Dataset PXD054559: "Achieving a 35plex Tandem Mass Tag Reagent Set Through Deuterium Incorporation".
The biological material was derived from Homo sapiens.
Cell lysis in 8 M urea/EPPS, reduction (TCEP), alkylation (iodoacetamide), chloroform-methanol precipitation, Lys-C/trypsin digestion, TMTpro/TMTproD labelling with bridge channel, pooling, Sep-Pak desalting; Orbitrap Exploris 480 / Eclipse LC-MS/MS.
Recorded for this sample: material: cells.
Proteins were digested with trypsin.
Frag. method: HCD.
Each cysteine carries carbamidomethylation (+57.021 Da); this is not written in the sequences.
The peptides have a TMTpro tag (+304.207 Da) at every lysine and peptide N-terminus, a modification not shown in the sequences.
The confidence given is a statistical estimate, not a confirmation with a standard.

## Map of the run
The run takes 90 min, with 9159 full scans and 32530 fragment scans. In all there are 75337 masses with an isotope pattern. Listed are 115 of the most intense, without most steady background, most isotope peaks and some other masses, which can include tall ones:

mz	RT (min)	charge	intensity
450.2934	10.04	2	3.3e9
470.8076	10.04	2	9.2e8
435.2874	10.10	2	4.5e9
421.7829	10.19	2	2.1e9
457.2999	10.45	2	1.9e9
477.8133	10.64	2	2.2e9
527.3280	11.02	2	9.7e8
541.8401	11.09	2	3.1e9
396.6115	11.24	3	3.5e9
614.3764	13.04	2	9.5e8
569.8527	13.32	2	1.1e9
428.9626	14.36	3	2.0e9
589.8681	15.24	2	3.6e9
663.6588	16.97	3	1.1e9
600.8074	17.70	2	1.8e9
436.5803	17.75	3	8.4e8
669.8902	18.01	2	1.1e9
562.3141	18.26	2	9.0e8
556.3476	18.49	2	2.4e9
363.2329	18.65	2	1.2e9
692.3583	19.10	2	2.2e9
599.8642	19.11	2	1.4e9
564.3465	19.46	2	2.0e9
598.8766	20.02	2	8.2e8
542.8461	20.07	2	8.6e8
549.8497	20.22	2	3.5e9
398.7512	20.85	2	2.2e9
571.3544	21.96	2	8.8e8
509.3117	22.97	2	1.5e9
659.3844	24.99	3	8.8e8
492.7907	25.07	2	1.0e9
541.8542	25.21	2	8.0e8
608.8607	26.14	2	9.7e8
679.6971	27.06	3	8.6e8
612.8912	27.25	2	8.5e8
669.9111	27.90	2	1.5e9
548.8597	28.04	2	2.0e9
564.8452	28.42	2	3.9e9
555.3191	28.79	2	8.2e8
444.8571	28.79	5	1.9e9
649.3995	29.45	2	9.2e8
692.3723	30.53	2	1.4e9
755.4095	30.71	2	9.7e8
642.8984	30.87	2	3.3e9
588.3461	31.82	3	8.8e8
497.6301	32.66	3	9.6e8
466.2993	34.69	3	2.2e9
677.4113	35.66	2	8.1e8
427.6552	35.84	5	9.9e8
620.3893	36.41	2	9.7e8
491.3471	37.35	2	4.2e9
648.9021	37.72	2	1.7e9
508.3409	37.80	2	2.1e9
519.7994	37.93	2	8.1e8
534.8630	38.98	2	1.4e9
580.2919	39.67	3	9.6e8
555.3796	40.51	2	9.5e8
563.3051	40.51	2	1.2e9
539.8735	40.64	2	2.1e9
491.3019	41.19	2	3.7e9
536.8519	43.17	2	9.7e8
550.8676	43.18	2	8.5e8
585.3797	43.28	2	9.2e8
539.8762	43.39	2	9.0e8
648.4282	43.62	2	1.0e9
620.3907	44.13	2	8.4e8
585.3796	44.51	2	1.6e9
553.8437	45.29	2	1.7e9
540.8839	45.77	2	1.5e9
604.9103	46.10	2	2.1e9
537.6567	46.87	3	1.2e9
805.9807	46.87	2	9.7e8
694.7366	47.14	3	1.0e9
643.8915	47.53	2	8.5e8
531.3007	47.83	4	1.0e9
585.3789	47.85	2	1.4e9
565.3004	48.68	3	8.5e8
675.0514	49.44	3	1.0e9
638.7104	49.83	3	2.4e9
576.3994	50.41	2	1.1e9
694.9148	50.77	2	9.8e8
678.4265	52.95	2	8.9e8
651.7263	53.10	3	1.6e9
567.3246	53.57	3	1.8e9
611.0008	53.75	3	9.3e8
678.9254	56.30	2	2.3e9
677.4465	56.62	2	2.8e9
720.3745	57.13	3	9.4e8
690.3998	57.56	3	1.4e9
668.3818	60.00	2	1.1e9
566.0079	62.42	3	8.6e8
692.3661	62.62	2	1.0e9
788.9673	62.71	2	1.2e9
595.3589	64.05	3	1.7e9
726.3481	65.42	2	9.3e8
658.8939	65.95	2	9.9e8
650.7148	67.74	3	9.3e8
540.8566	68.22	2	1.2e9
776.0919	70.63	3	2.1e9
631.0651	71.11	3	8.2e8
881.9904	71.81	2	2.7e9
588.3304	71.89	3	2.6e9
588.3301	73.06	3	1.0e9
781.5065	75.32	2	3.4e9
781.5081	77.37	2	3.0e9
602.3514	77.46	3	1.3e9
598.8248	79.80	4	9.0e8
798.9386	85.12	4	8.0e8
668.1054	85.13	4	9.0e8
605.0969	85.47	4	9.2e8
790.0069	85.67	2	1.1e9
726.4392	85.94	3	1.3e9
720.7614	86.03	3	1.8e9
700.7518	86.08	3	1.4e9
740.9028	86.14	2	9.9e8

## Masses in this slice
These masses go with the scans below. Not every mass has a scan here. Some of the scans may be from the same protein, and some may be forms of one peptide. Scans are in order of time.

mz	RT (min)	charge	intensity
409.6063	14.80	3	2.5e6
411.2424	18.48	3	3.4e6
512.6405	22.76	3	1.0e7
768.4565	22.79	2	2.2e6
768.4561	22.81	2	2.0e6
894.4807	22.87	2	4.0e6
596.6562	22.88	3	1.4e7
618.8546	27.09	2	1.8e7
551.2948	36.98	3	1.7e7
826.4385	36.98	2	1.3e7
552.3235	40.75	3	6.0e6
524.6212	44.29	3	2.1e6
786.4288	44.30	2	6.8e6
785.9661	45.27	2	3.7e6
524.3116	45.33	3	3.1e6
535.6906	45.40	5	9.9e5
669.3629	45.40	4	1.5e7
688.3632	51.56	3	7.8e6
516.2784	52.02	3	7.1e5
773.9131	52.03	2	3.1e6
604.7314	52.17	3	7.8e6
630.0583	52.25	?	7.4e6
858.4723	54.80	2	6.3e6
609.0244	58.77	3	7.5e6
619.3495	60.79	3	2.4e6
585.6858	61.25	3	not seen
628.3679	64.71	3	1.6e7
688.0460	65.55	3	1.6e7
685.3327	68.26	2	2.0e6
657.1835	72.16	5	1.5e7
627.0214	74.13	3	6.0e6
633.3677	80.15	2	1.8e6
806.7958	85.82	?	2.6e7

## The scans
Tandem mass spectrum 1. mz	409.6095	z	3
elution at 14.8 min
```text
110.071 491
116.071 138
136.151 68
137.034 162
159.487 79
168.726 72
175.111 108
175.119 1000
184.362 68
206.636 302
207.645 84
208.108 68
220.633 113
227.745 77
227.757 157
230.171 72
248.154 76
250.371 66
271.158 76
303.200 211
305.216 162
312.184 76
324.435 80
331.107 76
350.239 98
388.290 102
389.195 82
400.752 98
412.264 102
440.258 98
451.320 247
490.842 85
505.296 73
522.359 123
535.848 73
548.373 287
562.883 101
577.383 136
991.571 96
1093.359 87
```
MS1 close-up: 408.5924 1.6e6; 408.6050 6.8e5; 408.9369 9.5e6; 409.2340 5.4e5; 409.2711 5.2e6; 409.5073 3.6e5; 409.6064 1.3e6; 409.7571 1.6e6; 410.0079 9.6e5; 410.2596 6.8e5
Best hit: unidentified

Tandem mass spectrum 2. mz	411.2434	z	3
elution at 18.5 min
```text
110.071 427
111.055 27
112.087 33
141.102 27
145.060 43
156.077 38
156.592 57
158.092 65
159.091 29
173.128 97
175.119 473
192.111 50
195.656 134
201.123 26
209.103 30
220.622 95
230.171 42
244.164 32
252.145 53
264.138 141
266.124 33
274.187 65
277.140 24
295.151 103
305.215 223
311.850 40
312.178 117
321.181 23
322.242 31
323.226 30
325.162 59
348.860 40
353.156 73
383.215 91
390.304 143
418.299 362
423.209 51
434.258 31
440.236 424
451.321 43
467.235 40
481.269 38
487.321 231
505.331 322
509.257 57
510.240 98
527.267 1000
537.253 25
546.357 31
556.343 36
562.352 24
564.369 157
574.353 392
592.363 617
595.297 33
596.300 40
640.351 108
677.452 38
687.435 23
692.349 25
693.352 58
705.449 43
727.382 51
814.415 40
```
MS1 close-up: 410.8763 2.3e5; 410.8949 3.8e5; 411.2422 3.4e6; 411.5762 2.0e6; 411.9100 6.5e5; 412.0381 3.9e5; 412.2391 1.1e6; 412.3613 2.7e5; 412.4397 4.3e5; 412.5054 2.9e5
Best hit: ISSLSGAHR
Chance of being right: 90%
Alternative assignments: none found
Source protein: Probable ATP-dependent RNA helicase DHX37 (DHX37, Q8IY37)
Identified fragments: 175.119 is y1, 312.178 is y2, 156.592 is y2(2+), 383.215 is y3, 192.111 is y3(2+), 440.236 is y4, 220.622 is y4(2+), 527.267 is y5, 264.138 is y5(2+), 640.351 is y6, 727.382 is y7, 814.415 is y8, 418.299 is b1, 505.331 is b2, 592.363 is b3, 705.449 is b4, 158.092 is y1-17, 295.151 is y2-17, 423.209 is y4-17, 509.257 is y5-18, 510.240 is y5-17, 487.321 is b2-18, 574.353 is b3-18, 687.435 is b4-18, 390.304 is a1, 564.369 is a3, 677.452 is a4, 145.060 is int(SG), 173.128 is int(SL-28), 201.123 is int(SL), 209.103 is int(AH), 266.124 is int(GAH), 353.156 is int(SGAH), 110.071 is H immonium, 112.087 is R-17 immonium, 305.215 is intact tag

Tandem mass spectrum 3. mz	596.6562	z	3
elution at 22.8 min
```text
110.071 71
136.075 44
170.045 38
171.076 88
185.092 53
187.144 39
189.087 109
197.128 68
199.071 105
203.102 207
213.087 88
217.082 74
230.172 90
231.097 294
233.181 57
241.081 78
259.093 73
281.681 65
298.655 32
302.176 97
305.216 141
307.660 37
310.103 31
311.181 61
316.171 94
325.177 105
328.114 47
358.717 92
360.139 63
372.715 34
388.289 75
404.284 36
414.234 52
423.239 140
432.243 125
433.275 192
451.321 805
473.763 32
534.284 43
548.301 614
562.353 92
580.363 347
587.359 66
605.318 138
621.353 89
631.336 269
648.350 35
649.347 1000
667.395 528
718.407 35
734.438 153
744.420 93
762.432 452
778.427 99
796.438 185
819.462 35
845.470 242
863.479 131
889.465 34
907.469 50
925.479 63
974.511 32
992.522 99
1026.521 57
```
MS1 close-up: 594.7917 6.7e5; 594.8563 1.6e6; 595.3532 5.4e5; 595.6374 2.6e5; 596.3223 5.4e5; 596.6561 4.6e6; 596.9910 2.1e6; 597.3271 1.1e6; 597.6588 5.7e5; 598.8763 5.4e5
Best hit: QDTITEESEK
Chance of being right: 99%
Alternative assignments: none found
Source protein: Pre-mRNA cleavage complex 2 protein Pcf11 (PCF11, O94913)
Identified fragments: 451.321 is y1, 580.363 is y2, 667.395 is y3, 796.438 is y4, 925.479 is y5, 1026.521 is y6, 433.275 is b1, 548.301 is b2, 649.347 is b3, 762.432 is b4, 863.479 is b5, 992.522 is b6, 562.353 is y2-18, 281.681 is y2-18(2+), 778.427 is y4-18, 907.469 is y5-18, 631.336 is b3-18, 744.420 is b4-18, 845.470 is b5-18, 974.511 is b6-18, 621.353 is a3, 734.438 is a4, 189.087 is int(DT-28), 199.071 is int(DT-18), 203.102 is int(TE-28), 213.087 is int(TE-18), 217.082 is int(DT), 231.097 is int(TE), 241.081 is int(EE-18), 259.093 is int(EE), 360.139 is int(TEE), 305.216 is intact tag

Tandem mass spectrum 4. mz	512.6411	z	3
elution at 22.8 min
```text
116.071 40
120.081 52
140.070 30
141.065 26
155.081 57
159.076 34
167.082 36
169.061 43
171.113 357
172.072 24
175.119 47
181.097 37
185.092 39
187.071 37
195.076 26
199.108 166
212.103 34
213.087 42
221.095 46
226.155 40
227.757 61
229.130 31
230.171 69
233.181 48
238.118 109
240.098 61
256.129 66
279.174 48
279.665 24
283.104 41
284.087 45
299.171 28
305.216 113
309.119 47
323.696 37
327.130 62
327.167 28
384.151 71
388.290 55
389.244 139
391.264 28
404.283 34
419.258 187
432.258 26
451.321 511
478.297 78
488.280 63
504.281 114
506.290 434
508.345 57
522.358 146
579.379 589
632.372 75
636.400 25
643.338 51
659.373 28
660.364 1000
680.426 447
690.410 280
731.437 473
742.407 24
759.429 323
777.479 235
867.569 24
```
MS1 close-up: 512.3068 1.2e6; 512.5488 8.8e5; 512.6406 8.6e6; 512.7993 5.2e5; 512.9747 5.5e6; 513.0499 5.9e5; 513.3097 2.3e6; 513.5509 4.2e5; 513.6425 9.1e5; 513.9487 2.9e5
Best hit: NSPGVPTGAK
Chance of being right: 99%
Alternative assignments: none found
Source protein: Golgin subfamily A member 2 (GOLGA2, Q08379)
Identified fragments: 451.321 is y1, 522.358 is y2, 579.379 is y3, 680.426 is y4, 777.479 is y5, 389.244 is y5(2+), 419.258 is b1, 506.290 is b2, 660.364 is b4, 759.429 is b5, 488.280 is b2-18, 643.338 is b4-17, 742.407 is b5-17, 391.264 is a1, 478.297 is a2, 632.372 is a4, 731.437 is a5, 141.065 is int(TG-18), 155.081 is int(PG), 159.076 is int(TG), 167.082 is int(SP-18), 171.113 is int(PT-28), 181.097 is int(PT-18), 185.092 is int(SP), 199.108 is int(PT), 238.118 is int(PTG-18), 256.129 is int(PTG), 327.167 is int(PTGA), 305.216 is intact tag

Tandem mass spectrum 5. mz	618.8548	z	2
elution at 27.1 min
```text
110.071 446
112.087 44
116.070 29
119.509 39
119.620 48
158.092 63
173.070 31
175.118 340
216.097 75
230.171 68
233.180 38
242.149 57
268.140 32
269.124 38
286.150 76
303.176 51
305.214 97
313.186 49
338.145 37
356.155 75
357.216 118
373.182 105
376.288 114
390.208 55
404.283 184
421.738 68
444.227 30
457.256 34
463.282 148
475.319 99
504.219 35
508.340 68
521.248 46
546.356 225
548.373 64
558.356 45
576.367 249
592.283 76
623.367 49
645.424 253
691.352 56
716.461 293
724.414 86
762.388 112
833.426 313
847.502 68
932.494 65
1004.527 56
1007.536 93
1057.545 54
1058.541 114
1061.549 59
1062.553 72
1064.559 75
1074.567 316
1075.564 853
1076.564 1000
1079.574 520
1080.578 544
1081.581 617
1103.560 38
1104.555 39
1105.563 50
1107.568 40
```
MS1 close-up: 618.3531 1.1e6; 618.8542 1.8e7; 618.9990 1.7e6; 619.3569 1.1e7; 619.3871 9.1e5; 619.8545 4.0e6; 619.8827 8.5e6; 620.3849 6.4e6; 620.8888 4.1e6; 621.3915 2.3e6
Best hit: VAAVAMSQR
Chance of being right: 99%
Alternative assignments: none found
Source protein: Probable ATP-dependent RNA helicase DHX37 (DHX37, Q8IY37)
Identified fragments: 175.118 is y1, 303.176 is y2, 390.208 is y3, 521.248 is y4, 592.283 is y5, 691.352 is y6, 762.388 is y7, 833.426 is y8, 404.283 is b1, 475.319 is b2, 546.356 is b3, 645.424 is b4, 716.461 is b5, 847.502 is b6, 158.092 is y1-17, 286.150 is y2-17, 373.182 is y3-17, 504.219 is y4-17, 376.288 is a1, 242.149 is int(AAV), 313.186 is int(AAVA), 112.087 is R-17 immonium, 305.214 is intact tag

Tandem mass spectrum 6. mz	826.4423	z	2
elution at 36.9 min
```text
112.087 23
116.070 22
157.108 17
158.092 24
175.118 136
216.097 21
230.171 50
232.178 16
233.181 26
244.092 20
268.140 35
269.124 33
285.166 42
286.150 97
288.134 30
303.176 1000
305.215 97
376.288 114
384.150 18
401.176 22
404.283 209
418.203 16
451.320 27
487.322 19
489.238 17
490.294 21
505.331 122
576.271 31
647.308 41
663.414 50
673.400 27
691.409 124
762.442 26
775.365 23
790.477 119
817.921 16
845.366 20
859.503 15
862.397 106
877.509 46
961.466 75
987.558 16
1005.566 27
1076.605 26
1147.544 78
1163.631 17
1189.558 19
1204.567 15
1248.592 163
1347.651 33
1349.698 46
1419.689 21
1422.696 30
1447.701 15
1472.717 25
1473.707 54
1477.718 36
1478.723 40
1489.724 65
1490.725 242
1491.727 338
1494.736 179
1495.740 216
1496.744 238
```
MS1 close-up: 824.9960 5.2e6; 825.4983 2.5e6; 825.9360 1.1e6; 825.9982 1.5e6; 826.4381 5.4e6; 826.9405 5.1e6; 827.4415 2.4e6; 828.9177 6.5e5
Best hit: VTWVSQASADQR
Chance of being right: 99%
Alternative assignments: none found
Source protein: Probable ATP-dependent RNA helicase DHX37 (DHX37, Q8IY37)
Identified fragments: 175.118 is y1, 303.176 is y2, 418.203 is y3, 489.238 is y4, 576.271 is y5, 647.308 is y6, 775.365 is y7, 862.397 is y8, 961.466 is y9, 1147.544 is y10, 1248.592 is y11, 404.283 is b1, 505.331 is b2, 691.409 is b3, 790.477 is b4, 877.509 is b5, 1005.566 is b6, 1076.605 is b7, 1163.631 is b8, 1349.698 is b10, 157.108 is y1-18, 158.092 is y1-17, 285.166 is y2-18, 286.150 is y2-17, 401.176 is y3-17, 845.366 is y8-17, 487.322 is b2-18, 673.400 is b3-18, 859.503 is b5-18, 987.558 is b6-18, 376.288 is a1, 663.414 is a3, 817.921 is parent-17(2+), 216.097 is int(SQ), 244.092 is int(DQ), 288.134 is int(TW), 112.087 is R-17 immonium, 305.215 is intact tag

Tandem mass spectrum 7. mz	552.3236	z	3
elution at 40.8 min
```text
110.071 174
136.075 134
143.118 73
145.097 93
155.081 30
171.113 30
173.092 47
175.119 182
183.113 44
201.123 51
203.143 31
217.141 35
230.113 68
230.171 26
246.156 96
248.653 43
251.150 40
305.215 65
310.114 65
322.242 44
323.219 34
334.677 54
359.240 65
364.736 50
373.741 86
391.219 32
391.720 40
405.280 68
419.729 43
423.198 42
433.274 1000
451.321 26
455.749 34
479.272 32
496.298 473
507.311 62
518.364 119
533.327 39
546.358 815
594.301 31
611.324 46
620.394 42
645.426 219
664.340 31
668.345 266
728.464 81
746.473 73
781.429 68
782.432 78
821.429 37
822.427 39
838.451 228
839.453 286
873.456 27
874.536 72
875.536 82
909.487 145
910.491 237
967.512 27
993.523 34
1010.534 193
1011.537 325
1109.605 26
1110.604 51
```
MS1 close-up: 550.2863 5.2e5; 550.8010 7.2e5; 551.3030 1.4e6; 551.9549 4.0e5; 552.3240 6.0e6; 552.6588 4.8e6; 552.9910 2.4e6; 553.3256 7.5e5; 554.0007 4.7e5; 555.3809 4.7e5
Best hit: QIVTAGLGDHLAR
Chance of being right: 99%
Alternative assignments: none found
Source protein: Probable ATP-dependent RNA helicase DHX37 (DHX37, Q8IY37)
Identified fragments: 175.119 is y1, 246.156 is y2, 359.240 is y3, 496.298 is y4, 248.653 is y4(2+), 611.324 is y5, 668.345 is y6, 334.677 is y6(2+), 781.429 is y7, 391.219 is y7(2+), 838.451 is y8, 419.729 is y8(2+), 909.487 is y9, 1010.534 is y10, 1109.605 is y11, 433.274 is b1, 546.358 is b2, 645.426 is b3, 746.473 is b4, 874.536 is b6, 479.272 is y4-17, 594.301 is y5-17, 821.429 is y8-17, 728.464 is b4-18, 405.280 is a1, 518.364 is a2, 143.118 is int(GL-28), 145.097 is int(TA-28), 155.081 is int(TA-18), 171.113 is int(GL), 173.092 is int(TA), 183.113 is int(VT-18), 201.123 is int(VT), 230.113 is int(TAG), 251.150 is int(HL), 310.114 is int(GDH), 423.198 is int(LGDH), 110.071 is H immonium, 305.215 is intact tag, 822.427 is y8-17 isotope

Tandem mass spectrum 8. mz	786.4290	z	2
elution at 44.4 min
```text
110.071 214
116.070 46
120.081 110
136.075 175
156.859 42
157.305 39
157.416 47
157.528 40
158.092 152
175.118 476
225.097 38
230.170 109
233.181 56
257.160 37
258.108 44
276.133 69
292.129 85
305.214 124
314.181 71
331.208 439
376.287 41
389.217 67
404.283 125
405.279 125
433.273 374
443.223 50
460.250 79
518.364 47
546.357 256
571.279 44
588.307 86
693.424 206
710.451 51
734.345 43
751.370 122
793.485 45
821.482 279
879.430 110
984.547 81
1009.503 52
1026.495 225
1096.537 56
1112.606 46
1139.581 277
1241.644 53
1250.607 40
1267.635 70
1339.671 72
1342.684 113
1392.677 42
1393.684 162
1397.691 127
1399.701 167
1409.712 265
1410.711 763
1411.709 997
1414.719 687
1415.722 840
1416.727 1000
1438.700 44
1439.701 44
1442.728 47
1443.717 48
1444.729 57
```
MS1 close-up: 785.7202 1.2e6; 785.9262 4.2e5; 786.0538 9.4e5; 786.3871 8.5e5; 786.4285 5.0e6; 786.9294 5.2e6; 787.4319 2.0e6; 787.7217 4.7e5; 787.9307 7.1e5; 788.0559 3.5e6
Best hit: QLFQYQEGVR
Chance of being right: 99%
Alternative assignments: none found
Source protein: Pre-mRNA cleavage complex 2 protein Pcf11 (PCF11, O94913)
Identified fragments: 175.118 is y1, 331.208 is y3, 460.250 is y4, 588.307 is y5, 751.370 is y6, 879.430 is y7, 1026.495 is y8, 1139.581 is y9, 433.273 is b1, 546.357 is b2, 693.424 is b3, 821.482 is b4, 984.547 is b5, 1112.606 is b6, 1241.644 is b7, 158.092 is y1-17, 257.160 is y2-17, 314.181 is y3-17, 443.223 is y4-17, 571.279 is y5-17, 734.345 is y6-17, 405.279 is a1, 518.364 is a2, 793.485 is a4, 389.217 is int(LFQ), 120.081 is F immonium, 136.075 is Y immonium, 305.214 is intact tag

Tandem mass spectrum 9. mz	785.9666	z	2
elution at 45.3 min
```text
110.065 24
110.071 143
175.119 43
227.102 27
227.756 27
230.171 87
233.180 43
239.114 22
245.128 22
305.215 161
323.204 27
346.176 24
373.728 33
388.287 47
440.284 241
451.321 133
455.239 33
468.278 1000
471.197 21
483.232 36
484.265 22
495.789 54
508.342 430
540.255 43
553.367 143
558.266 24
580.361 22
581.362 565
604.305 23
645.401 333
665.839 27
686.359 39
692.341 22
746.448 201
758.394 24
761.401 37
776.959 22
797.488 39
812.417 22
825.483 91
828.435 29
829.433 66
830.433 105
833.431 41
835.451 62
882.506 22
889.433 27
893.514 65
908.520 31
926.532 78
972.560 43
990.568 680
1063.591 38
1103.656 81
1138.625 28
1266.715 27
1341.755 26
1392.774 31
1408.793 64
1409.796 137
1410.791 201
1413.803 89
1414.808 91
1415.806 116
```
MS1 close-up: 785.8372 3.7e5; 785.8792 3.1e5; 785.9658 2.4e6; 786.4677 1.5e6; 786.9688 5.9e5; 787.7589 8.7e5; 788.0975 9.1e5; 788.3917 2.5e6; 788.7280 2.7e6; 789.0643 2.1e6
Best hit: YIPFTHGK
Chance of being right: 99%
Alternative assignments: none found
Source protein: Protein RER1 (RER1, O15258)
Identified fragments: 451.321 is y1, 508.342 is y2, 645.401 is y3, 746.448 is y4, 373.728 is y4(2+), 893.514 is y5, 990.568 is y6, 495.789 is y6(2+), 1103.656 is y7, 468.278 is b1, 581.362 is b2, 825.483 is b4, 926.532 is b5, 1063.591 is b6, 972.560 is y6-18, 908.520 is b5-18, 440.284 is a1, 553.367 is a2, 797.488 is a4, 776.959 is parent-18(2+), 239.114 is int(TH), 245.128 is int(PF), 346.176 is int(PFT), 483.232 is int(PFTH), 540.255 is int(PFTHG), 110.071 is H immonium, 305.215 is intact tag

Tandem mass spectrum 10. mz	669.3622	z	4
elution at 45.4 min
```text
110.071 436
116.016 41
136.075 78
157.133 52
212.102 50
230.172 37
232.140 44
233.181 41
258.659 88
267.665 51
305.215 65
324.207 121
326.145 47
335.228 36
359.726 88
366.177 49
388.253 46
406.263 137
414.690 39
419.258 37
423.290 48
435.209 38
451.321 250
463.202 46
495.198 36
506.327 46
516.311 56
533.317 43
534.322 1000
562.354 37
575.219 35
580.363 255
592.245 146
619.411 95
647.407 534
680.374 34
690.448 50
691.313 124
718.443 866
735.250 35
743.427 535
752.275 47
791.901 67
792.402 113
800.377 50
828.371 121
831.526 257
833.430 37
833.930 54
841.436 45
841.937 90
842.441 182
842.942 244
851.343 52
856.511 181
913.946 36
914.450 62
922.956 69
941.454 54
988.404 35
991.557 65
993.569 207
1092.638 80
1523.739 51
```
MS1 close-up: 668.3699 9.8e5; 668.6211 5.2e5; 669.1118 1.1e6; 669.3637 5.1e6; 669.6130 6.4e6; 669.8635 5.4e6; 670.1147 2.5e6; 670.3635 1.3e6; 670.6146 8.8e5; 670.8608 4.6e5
Best hit: TQIAICPNNHEVHIYEK
Chance of being right: 99%
Alternative assignments: none found
Source protein: Actin-related protein 2/3 complex subunit 1B (ARPC1B, O15143)
Identified fragments: 451.321 is y1, 580.363 is y2, 743.427 is y3, 856.511 is y4, 993.569 is y5, 1092.638 is y6, 842.441 is y11(2+), 406.263 is b1, 534.322 is b2, 647.407 is b3, 718.443 is b4, 831.526 is b5, 991.557 is b6, 791.901 is b11(2+), 841.436 is b12(2+), 562.354 is y2-18, 833.430 is y11-18(2+), 833.930 is y11-17(2+), 913.946 is y12-17(2+), 516.311 is b2-18, 506.327 is a2, 619.411 is a3, 690.448 is a4, 212.102 is int(PN), 326.145 is int(PNN), 366.177 is int(HEV), 463.202 is int(PNNH), 495.198 is int(NNHE), 592.245 is int(PNNHE), 691.313 is int(PNNHEV), 110.071 is H immonium, 136.075 is Y immonium, 305.215 is intact tag, 792.402 is b11(2+) isotope, 841.937 is b12(2+) isotope, 842.942 is y11(2+) isotope, 914.450 is y12-17(2+) isotope

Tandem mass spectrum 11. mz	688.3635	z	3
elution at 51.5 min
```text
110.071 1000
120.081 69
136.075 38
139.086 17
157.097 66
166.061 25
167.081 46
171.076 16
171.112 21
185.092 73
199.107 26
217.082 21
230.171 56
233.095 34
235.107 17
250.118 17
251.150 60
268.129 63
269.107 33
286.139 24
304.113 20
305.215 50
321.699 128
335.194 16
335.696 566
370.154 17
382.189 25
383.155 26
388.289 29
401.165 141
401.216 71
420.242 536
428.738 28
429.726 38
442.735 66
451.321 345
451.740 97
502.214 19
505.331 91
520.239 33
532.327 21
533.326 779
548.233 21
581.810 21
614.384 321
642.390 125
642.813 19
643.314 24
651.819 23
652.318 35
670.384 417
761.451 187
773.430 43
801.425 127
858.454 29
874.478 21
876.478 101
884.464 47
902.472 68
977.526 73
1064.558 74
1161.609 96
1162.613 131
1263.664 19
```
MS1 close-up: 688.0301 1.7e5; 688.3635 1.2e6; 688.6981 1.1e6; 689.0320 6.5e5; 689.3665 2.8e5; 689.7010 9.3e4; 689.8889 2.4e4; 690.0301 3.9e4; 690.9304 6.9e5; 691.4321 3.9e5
Best hit: DIHMTPSTDFYK
Chance of being right: 99%
Alternative assignments: none found
Source protein: Protein transport protein Sec24A (SEC24A, O95486)
Identified fragments: 451.321 is y1, 614.384 is y2, 761.451 is y3, 876.478 is y4, 977.526 is y5, 1064.558 is y6, 1161.609 is y7, 420.242 is b1, 533.326 is b2, 670.384 is b3, 335.696 is b3(2+), 801.425 is b4, 401.216 is b4(2+), 902.472 is b5, 451.740 is b5(2+), 651.819 is b9(2+), 884.464 is b5-18, 442.735 is b5-18(2+), 642.813 is b9-18(2+), 505.331 is a2, 642.390 is a3, 773.430 is a4, 874.478 is a5, 157.097 is int(PS-28), 167.081 is int(PS-18), 171.112 is int(TP-28), 185.092 is int(PS), 199.107 is int(TP), 217.082 is int(TD), 233.095 is int(MT), 251.150 is int(IH), 268.129 is int(TPS-18), 269.107 is int(HM), 286.139 is int(TPS), 304.113 is int(STD), 370.154 is int(HMT), 382.189 is int(IHM), 401.165 is int(PSTD), 548.233 is int(PSTDF), 110.071 is H immonium, 120.081 is F immonium, 136.075 is Y immonium, 305.215 is intact tag, 643.314 is b9-18(2+) isotope, 652.318 is b9(2+) isotope, 1162.613 is y7 isotope

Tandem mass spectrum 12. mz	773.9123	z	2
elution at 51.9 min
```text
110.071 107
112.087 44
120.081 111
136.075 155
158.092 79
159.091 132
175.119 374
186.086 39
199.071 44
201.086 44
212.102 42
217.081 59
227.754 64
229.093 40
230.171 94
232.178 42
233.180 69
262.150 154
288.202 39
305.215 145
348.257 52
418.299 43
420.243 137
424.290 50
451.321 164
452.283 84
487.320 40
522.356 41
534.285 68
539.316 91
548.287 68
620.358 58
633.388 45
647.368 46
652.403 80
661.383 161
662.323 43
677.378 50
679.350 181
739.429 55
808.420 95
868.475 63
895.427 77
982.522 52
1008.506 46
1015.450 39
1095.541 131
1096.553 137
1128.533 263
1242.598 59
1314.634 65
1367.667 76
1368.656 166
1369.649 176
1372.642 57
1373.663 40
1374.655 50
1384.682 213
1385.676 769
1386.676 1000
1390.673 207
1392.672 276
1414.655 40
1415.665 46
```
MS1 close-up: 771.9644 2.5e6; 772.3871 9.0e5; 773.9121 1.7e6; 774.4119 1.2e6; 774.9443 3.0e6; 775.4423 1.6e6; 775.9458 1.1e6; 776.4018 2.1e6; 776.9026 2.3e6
Best hit: FSISENNYIR
Chance of being right: 99%
Alternative assignments: none found
Source protein: Putative pre-mRNA-splicing factor ATP-dependent RNA helicase DHX32 (DHX32, Q7L7V1)
Identified fragments: 175.119 is y1, 288.202 is y2, 679.350 is y5, 895.427 is y7, 1008.506 is y8, 1095.541 is y9, 452.283 is b1, 539.316 is b2, 652.403 is b3, 739.429 is b4, 868.475 is b5, 982.522 is b6, 1096.553 is b7, 158.092 is y1-17, 548.287 is y4-17, 662.323 is y5-17, 1242.598 is b8-17, 424.290 is a1, 112.087 is R-17 immonium, 120.081 is F immonium, 136.075 is Y immonium, 305.215 is intact tag

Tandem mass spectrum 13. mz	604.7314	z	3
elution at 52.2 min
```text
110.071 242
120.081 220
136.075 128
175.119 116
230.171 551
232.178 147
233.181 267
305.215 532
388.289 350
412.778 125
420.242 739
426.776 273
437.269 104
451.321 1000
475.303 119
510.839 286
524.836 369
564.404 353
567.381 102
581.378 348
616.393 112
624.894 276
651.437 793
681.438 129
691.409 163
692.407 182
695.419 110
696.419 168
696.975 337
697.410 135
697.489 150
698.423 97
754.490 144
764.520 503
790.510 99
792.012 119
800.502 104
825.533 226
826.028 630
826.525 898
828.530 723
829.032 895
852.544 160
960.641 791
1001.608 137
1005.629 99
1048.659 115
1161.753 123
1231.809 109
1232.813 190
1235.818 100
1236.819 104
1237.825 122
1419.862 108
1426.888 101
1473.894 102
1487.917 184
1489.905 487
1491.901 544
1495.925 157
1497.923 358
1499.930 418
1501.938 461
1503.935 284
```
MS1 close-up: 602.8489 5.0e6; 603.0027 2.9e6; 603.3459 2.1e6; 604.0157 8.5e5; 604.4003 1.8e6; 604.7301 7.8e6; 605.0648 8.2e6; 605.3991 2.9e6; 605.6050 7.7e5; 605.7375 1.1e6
Best hit: DKPVLSLK
Chance of being right: 99%
Alternative assignments: none found
Source protein: F-box/LRR-repeat protein 4 (FBXL4, Q9UKA2)
Identified fragments: 451.321 is y1, 564.404 is y2, 651.437 is y3, 764.520 is y4, 960.641 is y6, 696.975 is y7(2+), 420.242 is b1, 852.544 is b2, 426.776 is b2(2+), 475.303 is b3(2+), 1048.659 is b4, 524.836 is b4(2+), 1161.753 is b5, 581.378 is b5(2+), 624.894 is b6(2+), 681.438 is b7(2+), 305.215 is intact tag

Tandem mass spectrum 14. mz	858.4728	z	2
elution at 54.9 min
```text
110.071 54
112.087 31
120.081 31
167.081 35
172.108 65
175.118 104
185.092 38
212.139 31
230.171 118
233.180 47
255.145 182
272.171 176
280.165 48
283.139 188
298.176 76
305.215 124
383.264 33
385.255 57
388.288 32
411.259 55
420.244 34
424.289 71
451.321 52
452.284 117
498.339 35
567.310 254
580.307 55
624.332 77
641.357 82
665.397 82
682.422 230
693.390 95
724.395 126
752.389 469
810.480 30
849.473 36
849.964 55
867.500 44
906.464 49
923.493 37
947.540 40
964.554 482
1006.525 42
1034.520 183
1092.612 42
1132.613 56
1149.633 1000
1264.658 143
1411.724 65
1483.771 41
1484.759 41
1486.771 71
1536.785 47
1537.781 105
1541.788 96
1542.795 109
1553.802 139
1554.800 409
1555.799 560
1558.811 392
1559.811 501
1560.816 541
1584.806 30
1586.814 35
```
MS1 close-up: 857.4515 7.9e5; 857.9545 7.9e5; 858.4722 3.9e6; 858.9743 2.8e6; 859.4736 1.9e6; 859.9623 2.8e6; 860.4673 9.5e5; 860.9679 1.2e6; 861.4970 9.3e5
Best hit: FDGQPGQPSLLPR
Chance of being right: 99%
Alternative assignments: none found
Source protein: Pre-mRNA cleavage complex 2 protein Pcf11 (PCF11, O94913)
Identified fragments: 175.118 is y1, 272.171 is y2, 385.255 is y3, 498.339 is y4, 682.422 is y6, 810.480 is y7, 867.500 is y8, 964.554 is y9, 1092.612 is y10, 1149.633 is y11, 1264.658 is y12, 452.284 is b1, 567.310 is b2, 624.332 is b3, 752.389 is b4, 906.464 is b6, 1034.520 is b7, 255.145 is y2-17, 665.397 is y6-17, 1132.613 is y11-17, 424.289 is a1, 724.395 is a4, 1006.525 is a7, 849.473 is parent-18(2+), 849.964 is parent-17(2+), 167.081 is int(PS-18), 185.092 is int(PS), 280.165 is int(PSL-18), 283.139 is int(GQP), 298.176 is int(PSL), 411.259 is int(PSLL), 580.307 is int(PGQPSL), 112.087 is R-17 immonium, 120.081 is F immonium, 305.215 is intact tag

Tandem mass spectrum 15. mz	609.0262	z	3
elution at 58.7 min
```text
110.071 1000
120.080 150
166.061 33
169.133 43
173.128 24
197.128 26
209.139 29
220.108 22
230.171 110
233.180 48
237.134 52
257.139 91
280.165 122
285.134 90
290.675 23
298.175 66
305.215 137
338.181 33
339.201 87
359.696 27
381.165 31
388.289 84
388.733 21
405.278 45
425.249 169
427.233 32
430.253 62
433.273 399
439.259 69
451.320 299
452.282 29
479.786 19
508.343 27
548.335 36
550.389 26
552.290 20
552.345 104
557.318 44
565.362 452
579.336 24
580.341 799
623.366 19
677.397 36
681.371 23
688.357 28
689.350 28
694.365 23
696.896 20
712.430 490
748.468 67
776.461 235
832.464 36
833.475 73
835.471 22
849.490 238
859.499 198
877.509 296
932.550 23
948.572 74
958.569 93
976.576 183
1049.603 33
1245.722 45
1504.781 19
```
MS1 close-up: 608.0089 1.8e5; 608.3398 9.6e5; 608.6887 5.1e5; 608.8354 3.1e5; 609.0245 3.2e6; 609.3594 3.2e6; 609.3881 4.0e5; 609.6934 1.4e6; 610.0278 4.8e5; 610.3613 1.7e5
Best hit: QFPVTVHFNK
Chance of being right: 99%
Alternative assignments: none found
Source protein: Probable ATP-dependent RNA helicase DHX37 (DHX37, Q8IY37)
Identified fragments: 451.320 is y1, 565.362 is y2, 712.430 is y3, 849.490 is y4, 425.249 is y4(2+), 1049.603 is y6, 1245.722 is y8, 623.366 is y8(2+), 696.896 is y9(2+), 433.273 is b1, 580.341 is b2, 677.397 is b3, 776.461 is b4, 877.509 is b5, 976.576 is b6, 557.318 is b7(2+), 548.335 is y2-17, 832.464 is y4-17, 859.499 is b5-18, 958.569 is b6-18, 405.278 is a1, 552.345 is a2, 748.468 is a4, 169.133 is int(PV-28), 197.128 is int(PV), 209.139 is int(VH-28), 237.134 is int(VH), 257.139 is int(HF-28), 280.165 is int(PVT-18), 285.134 is int(HF), 298.175 is int(PVT), 338.181 is int(TVH), 681.371 is int(PVTVHF), 110.071 is H immonium, 120.080 is F immonium, 305.215 is intact tag

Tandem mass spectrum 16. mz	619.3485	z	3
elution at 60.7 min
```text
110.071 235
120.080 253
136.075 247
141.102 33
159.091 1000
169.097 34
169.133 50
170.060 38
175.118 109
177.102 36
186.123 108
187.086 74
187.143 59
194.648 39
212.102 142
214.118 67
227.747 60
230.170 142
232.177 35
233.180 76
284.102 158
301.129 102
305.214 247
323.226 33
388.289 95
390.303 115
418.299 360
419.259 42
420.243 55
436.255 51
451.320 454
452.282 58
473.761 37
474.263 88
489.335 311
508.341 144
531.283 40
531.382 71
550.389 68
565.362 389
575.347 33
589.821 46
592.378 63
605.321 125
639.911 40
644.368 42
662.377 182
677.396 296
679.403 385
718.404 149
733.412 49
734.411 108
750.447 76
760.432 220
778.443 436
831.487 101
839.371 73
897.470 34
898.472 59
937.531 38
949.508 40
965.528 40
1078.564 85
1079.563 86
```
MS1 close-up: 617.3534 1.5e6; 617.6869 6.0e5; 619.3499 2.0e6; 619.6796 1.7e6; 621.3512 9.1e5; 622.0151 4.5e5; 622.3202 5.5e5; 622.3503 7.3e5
Best hit: IAMGTWNVNGGK
Chance of being right: 99%
Alternative assignments: none found
Source protein: Synaptojanin-2 (SYNJ2, O15056)
Identified fragments: 451.320 is y1, 508.341 is y2, 565.362 is y3, 679.403 is y4, 418.299 is b1, 489.335 is b2, 677.396 is b4, 778.443 is b5, 1078.564 is b7, 662.377 is y4-17, 531.283 is y7-17(2+), 760.432 is b5-18, 390.303 is a1, 592.378 is a3, 750.447 is a5, 186.123 is int(NV-28), 214.118 is int(NV), 301.129 is int(WN), 159.091 is W immonium, 305.214 is intact tag, 1079.563 is b7 isotope

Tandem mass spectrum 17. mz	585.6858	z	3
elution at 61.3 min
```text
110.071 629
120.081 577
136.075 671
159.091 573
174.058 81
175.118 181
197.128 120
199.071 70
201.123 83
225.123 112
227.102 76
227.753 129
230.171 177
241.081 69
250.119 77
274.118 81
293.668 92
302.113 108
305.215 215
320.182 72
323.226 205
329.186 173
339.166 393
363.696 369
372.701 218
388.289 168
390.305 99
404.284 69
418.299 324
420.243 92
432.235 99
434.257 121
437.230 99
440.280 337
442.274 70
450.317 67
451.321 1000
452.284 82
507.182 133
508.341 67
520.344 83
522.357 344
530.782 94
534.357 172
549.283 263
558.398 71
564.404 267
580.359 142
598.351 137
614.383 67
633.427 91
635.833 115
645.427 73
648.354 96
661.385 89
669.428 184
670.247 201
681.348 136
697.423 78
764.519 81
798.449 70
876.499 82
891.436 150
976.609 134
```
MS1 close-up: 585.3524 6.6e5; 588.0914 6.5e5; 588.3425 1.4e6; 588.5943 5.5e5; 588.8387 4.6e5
Best hit: HGSASFVSLLK as its M+1 isotope
Chance of being right: 99%
Alternative assignments: none found
Source protein: CDKN2A-interacting protein (CDKN2AIP, Q9NXV6)
Identified fragments: 451.321 is y1, 564.404 is y2, 764.519 is y4, 442.274 is b1, 293.668 is b3(2+), 329.186 is b4(2+), 372.701 is b5(2+), 320.182 is b4-18(2+), 363.696 is b5-18(2+), 437.230 is b6-18(2+), 110.071 is H immonium, 120.081 is F immonium, 305.215 is intact tag

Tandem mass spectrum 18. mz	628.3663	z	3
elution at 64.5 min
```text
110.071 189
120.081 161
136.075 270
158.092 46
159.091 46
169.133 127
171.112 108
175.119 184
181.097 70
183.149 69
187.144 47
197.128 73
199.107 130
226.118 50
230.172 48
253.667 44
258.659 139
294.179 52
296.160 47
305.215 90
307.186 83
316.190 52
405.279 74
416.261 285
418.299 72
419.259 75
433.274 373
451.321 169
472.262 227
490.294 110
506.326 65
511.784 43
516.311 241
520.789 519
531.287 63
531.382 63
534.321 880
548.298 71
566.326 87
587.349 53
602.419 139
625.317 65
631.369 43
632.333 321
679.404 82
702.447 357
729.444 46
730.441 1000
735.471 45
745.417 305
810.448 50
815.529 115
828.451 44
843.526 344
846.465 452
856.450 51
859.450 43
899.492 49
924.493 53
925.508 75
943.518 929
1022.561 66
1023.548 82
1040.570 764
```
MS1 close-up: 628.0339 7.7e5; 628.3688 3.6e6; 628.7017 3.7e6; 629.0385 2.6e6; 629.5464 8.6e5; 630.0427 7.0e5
Best hit: QTPVLPPTITDQIR
Chance of being right: 99%
Alternative assignments: none found
Source protein: General transcription factor IIH subunit 4 (GTF2H4, Q92759)
Identified fragments: 175.119 is y1, 416.261 is y3, 531.287 is y4, 632.333 is y5, 745.417 is y6, 846.465 is y7, 943.518 is y8, 472.262 is y8(2+), 1040.570 is y9, 520.789 is y9(2+), 433.274 is b1, 534.321 is b2, 631.369 is b3, 730.441 is b4, 843.526 is b5, 158.092 is y1-17, 828.451 is y7-18, 925.508 is y8-18, 1022.561 is y9-18, 1023.548 is y9-17, 511.784 is y9-18(2+), 516.311 is b2-18, 405.279 is a1, 506.326 is a2, 702.447 is a4, 815.529 is a5, 169.133 is int(PV-28), 171.112 is int(TP-28), 181.097 is int(TP-18), 197.128 is int(PV), 199.107 is int(TP), 296.160 is int(PPT), 625.317 is int(PPTITD), 305.215 is intact tag

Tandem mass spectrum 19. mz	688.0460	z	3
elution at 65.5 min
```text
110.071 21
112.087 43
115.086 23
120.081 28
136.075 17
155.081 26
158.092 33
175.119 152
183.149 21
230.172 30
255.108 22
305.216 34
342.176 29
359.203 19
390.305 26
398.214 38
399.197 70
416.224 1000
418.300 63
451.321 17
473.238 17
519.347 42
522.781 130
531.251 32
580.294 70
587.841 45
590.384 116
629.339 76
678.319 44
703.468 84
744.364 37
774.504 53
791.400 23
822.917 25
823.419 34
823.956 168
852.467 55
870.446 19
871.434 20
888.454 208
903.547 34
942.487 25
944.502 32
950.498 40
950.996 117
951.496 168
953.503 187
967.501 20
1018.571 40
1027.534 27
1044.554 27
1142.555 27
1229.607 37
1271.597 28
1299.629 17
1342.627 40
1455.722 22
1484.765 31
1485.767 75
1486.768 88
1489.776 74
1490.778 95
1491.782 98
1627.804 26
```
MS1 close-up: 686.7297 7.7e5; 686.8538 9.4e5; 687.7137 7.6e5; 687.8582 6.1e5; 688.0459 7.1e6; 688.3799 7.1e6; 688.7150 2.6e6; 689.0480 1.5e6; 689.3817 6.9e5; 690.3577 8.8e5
Best hit: LTALAEDRPLFDGPSR
Chance of being right: 99%
Alternative assignments: none found
Source protein: Pre-mRNA cleavage complex 2 protein Pcf11 (PCF11, O94913)
Identified fragments: 175.119 is y1, 359.203 is y3, 416.224 is y4, 531.251 is y5, 678.319 is y6, 791.400 is y7, 888.454 is y8, 1044.554 is y9, 522.781 is y9(2+), 580.294 is y10(2+), 822.917 is y15(2+), 418.300 is b1, 519.347 is b2, 590.384 is b3, 703.468 is b4, 774.504 is b5, 903.547 is b6, 1018.571 is b7, 587.841 is b8(2+), 823.956 is b12(2+), 852.467 is b13(2+), 944.502 is b15(2+), 158.092 is y1-17, 342.176 is y3-17, 398.214 is y4-18, 399.197 is y4-17, 870.446 is y8-18, 871.434 is y8-17, 1027.534 is y9-17, 1142.555 is y10-17, 1271.597 is y11-17, 1342.627 is y12-17, 1455.722 is y13-17, 1627.804 is y15-17, 390.305 is a1, 155.081 is int(GP), 473.238 is int(PLFD), 112.087 is R-17 immonium, 120.081 is F immonium, 305.216 is intact tag, 823.419 is y15(2+) isotope

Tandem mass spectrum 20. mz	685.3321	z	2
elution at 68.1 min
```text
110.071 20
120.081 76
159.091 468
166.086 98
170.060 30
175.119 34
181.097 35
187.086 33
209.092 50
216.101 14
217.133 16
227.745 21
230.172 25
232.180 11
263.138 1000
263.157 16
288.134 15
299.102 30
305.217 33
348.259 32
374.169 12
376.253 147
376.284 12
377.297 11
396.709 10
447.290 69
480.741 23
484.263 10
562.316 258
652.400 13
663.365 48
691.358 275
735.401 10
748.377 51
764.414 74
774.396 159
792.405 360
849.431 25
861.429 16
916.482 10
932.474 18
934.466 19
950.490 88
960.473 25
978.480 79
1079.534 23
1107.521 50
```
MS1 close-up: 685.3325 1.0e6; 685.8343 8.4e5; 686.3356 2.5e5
Best hit: AADETWEPF
Chance of being right: 99%
Alternative assignments: none found
Source protein: Transthyretin (TTR, O46375, Bos taurus), a common contaminant
Identified fragments: 166.086 is y1, 263.138 is y2, 376.253 is b1, 447.290 is b2, 562.316 is b3, 691.358 is b4, 792.405 is b5, 978.480 is b6, 1107.521 is b7, 374.169 is y3-18, 774.396 is b5-18, 960.473 is b6-18, 348.259 is a1, 663.365 is a4, 764.414 is a5, 950.490 is a6, 1079.534 is a7, 288.134 is int(TW), 120.081 is F immonium, 159.091 is W immonium, 305.217 is intact tag

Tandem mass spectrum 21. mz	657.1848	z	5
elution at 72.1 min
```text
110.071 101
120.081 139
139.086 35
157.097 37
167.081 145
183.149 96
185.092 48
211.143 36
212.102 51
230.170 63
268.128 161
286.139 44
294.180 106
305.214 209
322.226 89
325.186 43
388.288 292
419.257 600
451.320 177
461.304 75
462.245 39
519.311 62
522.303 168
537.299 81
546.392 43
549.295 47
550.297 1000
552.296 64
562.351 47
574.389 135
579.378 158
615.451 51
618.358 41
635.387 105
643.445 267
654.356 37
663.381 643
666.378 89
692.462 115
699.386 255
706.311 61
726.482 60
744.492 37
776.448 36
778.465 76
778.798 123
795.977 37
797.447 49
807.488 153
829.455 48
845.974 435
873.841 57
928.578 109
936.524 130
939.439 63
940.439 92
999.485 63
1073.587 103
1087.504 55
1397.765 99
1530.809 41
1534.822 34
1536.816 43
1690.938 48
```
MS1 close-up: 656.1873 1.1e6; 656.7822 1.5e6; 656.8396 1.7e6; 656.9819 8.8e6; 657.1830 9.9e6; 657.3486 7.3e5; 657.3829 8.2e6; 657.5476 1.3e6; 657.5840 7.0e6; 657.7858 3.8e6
Best hit: NMLPSTPLKPPVPNLHEDIQK as its M+1 isotope
Chance of being right: 99%
Alternative assignments: none found
Source protein: Protein transport protein Sec24A (SEC24A, O95486)
Identified fragments: 451.320 is y1, 579.378 is y2, 692.462 is y3, 807.488 is y4, 936.524 is y5, 1073.587 is y6, 537.299 is y6(2+), 1397.765 is y9, 699.386 is y9(2+), 797.447 is y11(2+), 1690.938 is y12, 845.974 is y12(2+), 778.465 is y15(3+), 419.257 is b1, 550.297 is b2, 663.381 is b3, 795.977 is b9(2+), 562.351 is y2-17, 829.455 is b5-18, 522.303 is a2, 635.387 is a3, 157.097 is int(PS-28), 167.081 is int(PS-18), 183.149 is int(LP-28), 185.092 is int(PS), 211.143 is int(LP), 212.102 is int(PN), 268.128 is int(PST-18), 286.139 is int(PST), 294.180 is int(PPV), 325.186 is int(PNL), 462.245 is int(PNLH), 546.392 is int(LK), 618.358 is int(PPVPNL), 643.445 is int(PLK), 706.311 is int(PNLHED), 726.482 is int(KPPV), 744.492 is int(TPLK), 928.578 is int(PSTPLK), 110.071 is H immonium, 305.214 is intact tag, 778.798 is y15(3+) isotope

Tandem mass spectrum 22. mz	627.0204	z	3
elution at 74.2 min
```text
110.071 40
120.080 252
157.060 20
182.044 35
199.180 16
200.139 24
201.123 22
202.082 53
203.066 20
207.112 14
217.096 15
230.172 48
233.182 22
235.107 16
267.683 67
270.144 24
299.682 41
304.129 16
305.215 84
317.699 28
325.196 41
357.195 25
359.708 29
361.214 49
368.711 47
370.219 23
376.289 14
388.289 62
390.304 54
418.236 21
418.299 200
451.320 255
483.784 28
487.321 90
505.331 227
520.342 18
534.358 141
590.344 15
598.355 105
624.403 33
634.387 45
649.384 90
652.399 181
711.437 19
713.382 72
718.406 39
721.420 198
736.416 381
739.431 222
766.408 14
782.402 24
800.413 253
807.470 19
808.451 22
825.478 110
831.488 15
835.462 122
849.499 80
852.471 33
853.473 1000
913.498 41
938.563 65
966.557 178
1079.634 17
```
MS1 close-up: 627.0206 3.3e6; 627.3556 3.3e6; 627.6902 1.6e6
Best hit: ISFSNIISDM[Oxidation]K
Chance of being right: 99%
Alternative assignments: none found
Source protein: Small ribosomal subunit protein mS31 (MRPS31, Q92665)
Identified fragments: 451.320 is y1, 598.355 is y2, 299.682 is y2(2+), 713.382 is y3, 357.195 is y3(2+), 800.413 is y4, 913.498 is y5, 418.299 is b1, 505.331 is b2, 652.399 is b3, 739.431 is b4, 853.473 is b5, 966.557 is b6, 1079.634 is b7, 534.358 is y2-64, 267.683 is y2-64(2+), 649.384 is y3-64, 325.196 is y3-64(2+), 736.416 is y4-64, 782.402 is y4-18, 849.499 is y5-64, 487.321 is b2-18, 634.387 is b3-18, 721.420 is b4-18, 835.462 is b5-18, 390.304 is a1, 624.403 is a3, 711.437 is a4, 825.478 is a5, 938.563 is a6, 201.123 is int(IS), 202.082 is int(SN), 203.066 is int(SD), 207.112 is int(SF-28), 217.096 is int(SF-18), 235.107 is int(SF), 120.080 is F immonium, 305.215 is intact tag

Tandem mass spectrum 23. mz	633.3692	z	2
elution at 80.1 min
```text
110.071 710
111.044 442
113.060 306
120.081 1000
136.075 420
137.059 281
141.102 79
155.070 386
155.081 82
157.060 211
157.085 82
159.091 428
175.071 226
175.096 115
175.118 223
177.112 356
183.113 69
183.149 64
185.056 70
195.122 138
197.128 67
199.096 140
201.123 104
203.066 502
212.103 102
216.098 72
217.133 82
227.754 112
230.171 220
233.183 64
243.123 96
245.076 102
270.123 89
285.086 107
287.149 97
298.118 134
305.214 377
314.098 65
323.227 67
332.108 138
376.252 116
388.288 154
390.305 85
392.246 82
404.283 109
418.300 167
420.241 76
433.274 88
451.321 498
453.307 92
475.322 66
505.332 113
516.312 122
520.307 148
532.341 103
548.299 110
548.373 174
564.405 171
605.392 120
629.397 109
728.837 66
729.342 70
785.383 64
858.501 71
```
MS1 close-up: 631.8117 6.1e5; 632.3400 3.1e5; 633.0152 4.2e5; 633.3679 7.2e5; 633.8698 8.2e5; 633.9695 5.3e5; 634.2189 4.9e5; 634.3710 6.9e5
Best hit: unknown

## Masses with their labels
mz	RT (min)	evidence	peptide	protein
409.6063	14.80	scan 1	unknown	-
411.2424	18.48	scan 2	ISSLSGAHR	DHX37
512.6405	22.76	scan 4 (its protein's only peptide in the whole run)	NSPGVPTGAK	GOLGA2 (rests on one peptide)
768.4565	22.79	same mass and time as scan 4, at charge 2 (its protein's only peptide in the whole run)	NSPGVPTGAK	GOLGA2 (rests on one peptide)
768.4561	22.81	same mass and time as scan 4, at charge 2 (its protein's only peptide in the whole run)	NSPGVPTGAK	GOLGA2 (rests on one peptide)
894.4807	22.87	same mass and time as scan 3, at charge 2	QDTITEESEK	PCF11
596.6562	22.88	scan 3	QDTITEESEK	PCF11
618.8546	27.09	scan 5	VAAVAMSQR	DHX37
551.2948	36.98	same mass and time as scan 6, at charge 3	VTWVSQASADQR	DHX37
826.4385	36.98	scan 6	VTWVSQASADQR	DHX37
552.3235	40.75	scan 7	QIVTAGLGDHLAR	DHX37
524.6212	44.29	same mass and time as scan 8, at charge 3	QLFQYQEGVR	PCF11
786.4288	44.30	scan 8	QLFQYQEGVR	PCF11
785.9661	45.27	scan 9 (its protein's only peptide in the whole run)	YIPFTHGK	RER1 (rests on one peptide)
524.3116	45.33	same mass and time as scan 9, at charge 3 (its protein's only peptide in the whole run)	YIPFTHGK	RER1 (rests on one peptide)
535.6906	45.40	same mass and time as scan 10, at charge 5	TQIAICPNNHEVHIYEK	ARPC1B
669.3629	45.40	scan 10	TQIAICPNNHEVHIYEK	ARPC1B
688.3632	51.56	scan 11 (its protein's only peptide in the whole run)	DIHMTPSTDFYK	SEC24A (rests on one peptide)
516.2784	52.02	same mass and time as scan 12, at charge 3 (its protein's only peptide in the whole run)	FSISENNYIR	DHX32 (rests on one peptide)
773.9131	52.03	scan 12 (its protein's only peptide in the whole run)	FSISENNYIR	DHX32 (rests on one peptide)
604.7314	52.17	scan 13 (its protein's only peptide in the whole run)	DKPVLSLK	FBXL4 (rests on one peptide)
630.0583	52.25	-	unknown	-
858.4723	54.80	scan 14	FDGQPGQPSLLPR	PCF11
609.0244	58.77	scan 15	QFPVTVHFNK	DHX37
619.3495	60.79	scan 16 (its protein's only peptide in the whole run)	IAMGTWNVNGGK	SYNJ2 (rests on one peptide)
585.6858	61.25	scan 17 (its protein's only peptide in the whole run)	HGSASFVSLLK as its M+1 isotope	CDKN2AIP (rests on one peptide)
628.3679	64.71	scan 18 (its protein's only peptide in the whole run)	QTPVLPPTITDQIR	GTF2H4 (rests on one peptide)
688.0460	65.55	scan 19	LTALAEDRPLFDGPSR	PCF11
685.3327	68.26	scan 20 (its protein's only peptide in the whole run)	AADETWEPF	TTR of Bos taurus, a contaminant (rests on one peptide)
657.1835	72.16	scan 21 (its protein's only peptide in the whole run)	NMLPSTPLKPPVPNLHEDIQK as its M+1 isotope	SEC24A (rests on one peptide)
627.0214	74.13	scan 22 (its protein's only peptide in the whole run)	ISFSNIISDM[Oxidation]K	MRPS31 (rests on one peptide)
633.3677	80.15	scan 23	unknown	-
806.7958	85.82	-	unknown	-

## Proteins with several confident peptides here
- Scans 2, 5, 6, 7 and 15: 5 peptides of Probable ATP-dependent RNA helicase DHX37 (DHX37, Q8IY37). These scans cover residues 143-151, 309-317, 436-445, 657-668 and 927-939 of its 1157 residues.
- Scans 3, 8, 14 and 19: 4 peptides of Pre-mRNA cleavage complex 2 protein Pcf11 (PCF11, O94913). These scans cover residues 457-466, 691-700, 742-757 and 1039-1051 of its 1555 residues.
- Scans 11 and 21: 2 peptides of Protein transport protein Sec24A (SEC24A, O95486). These scans cover residues 358-378 and 663-674 of its 1093 residues.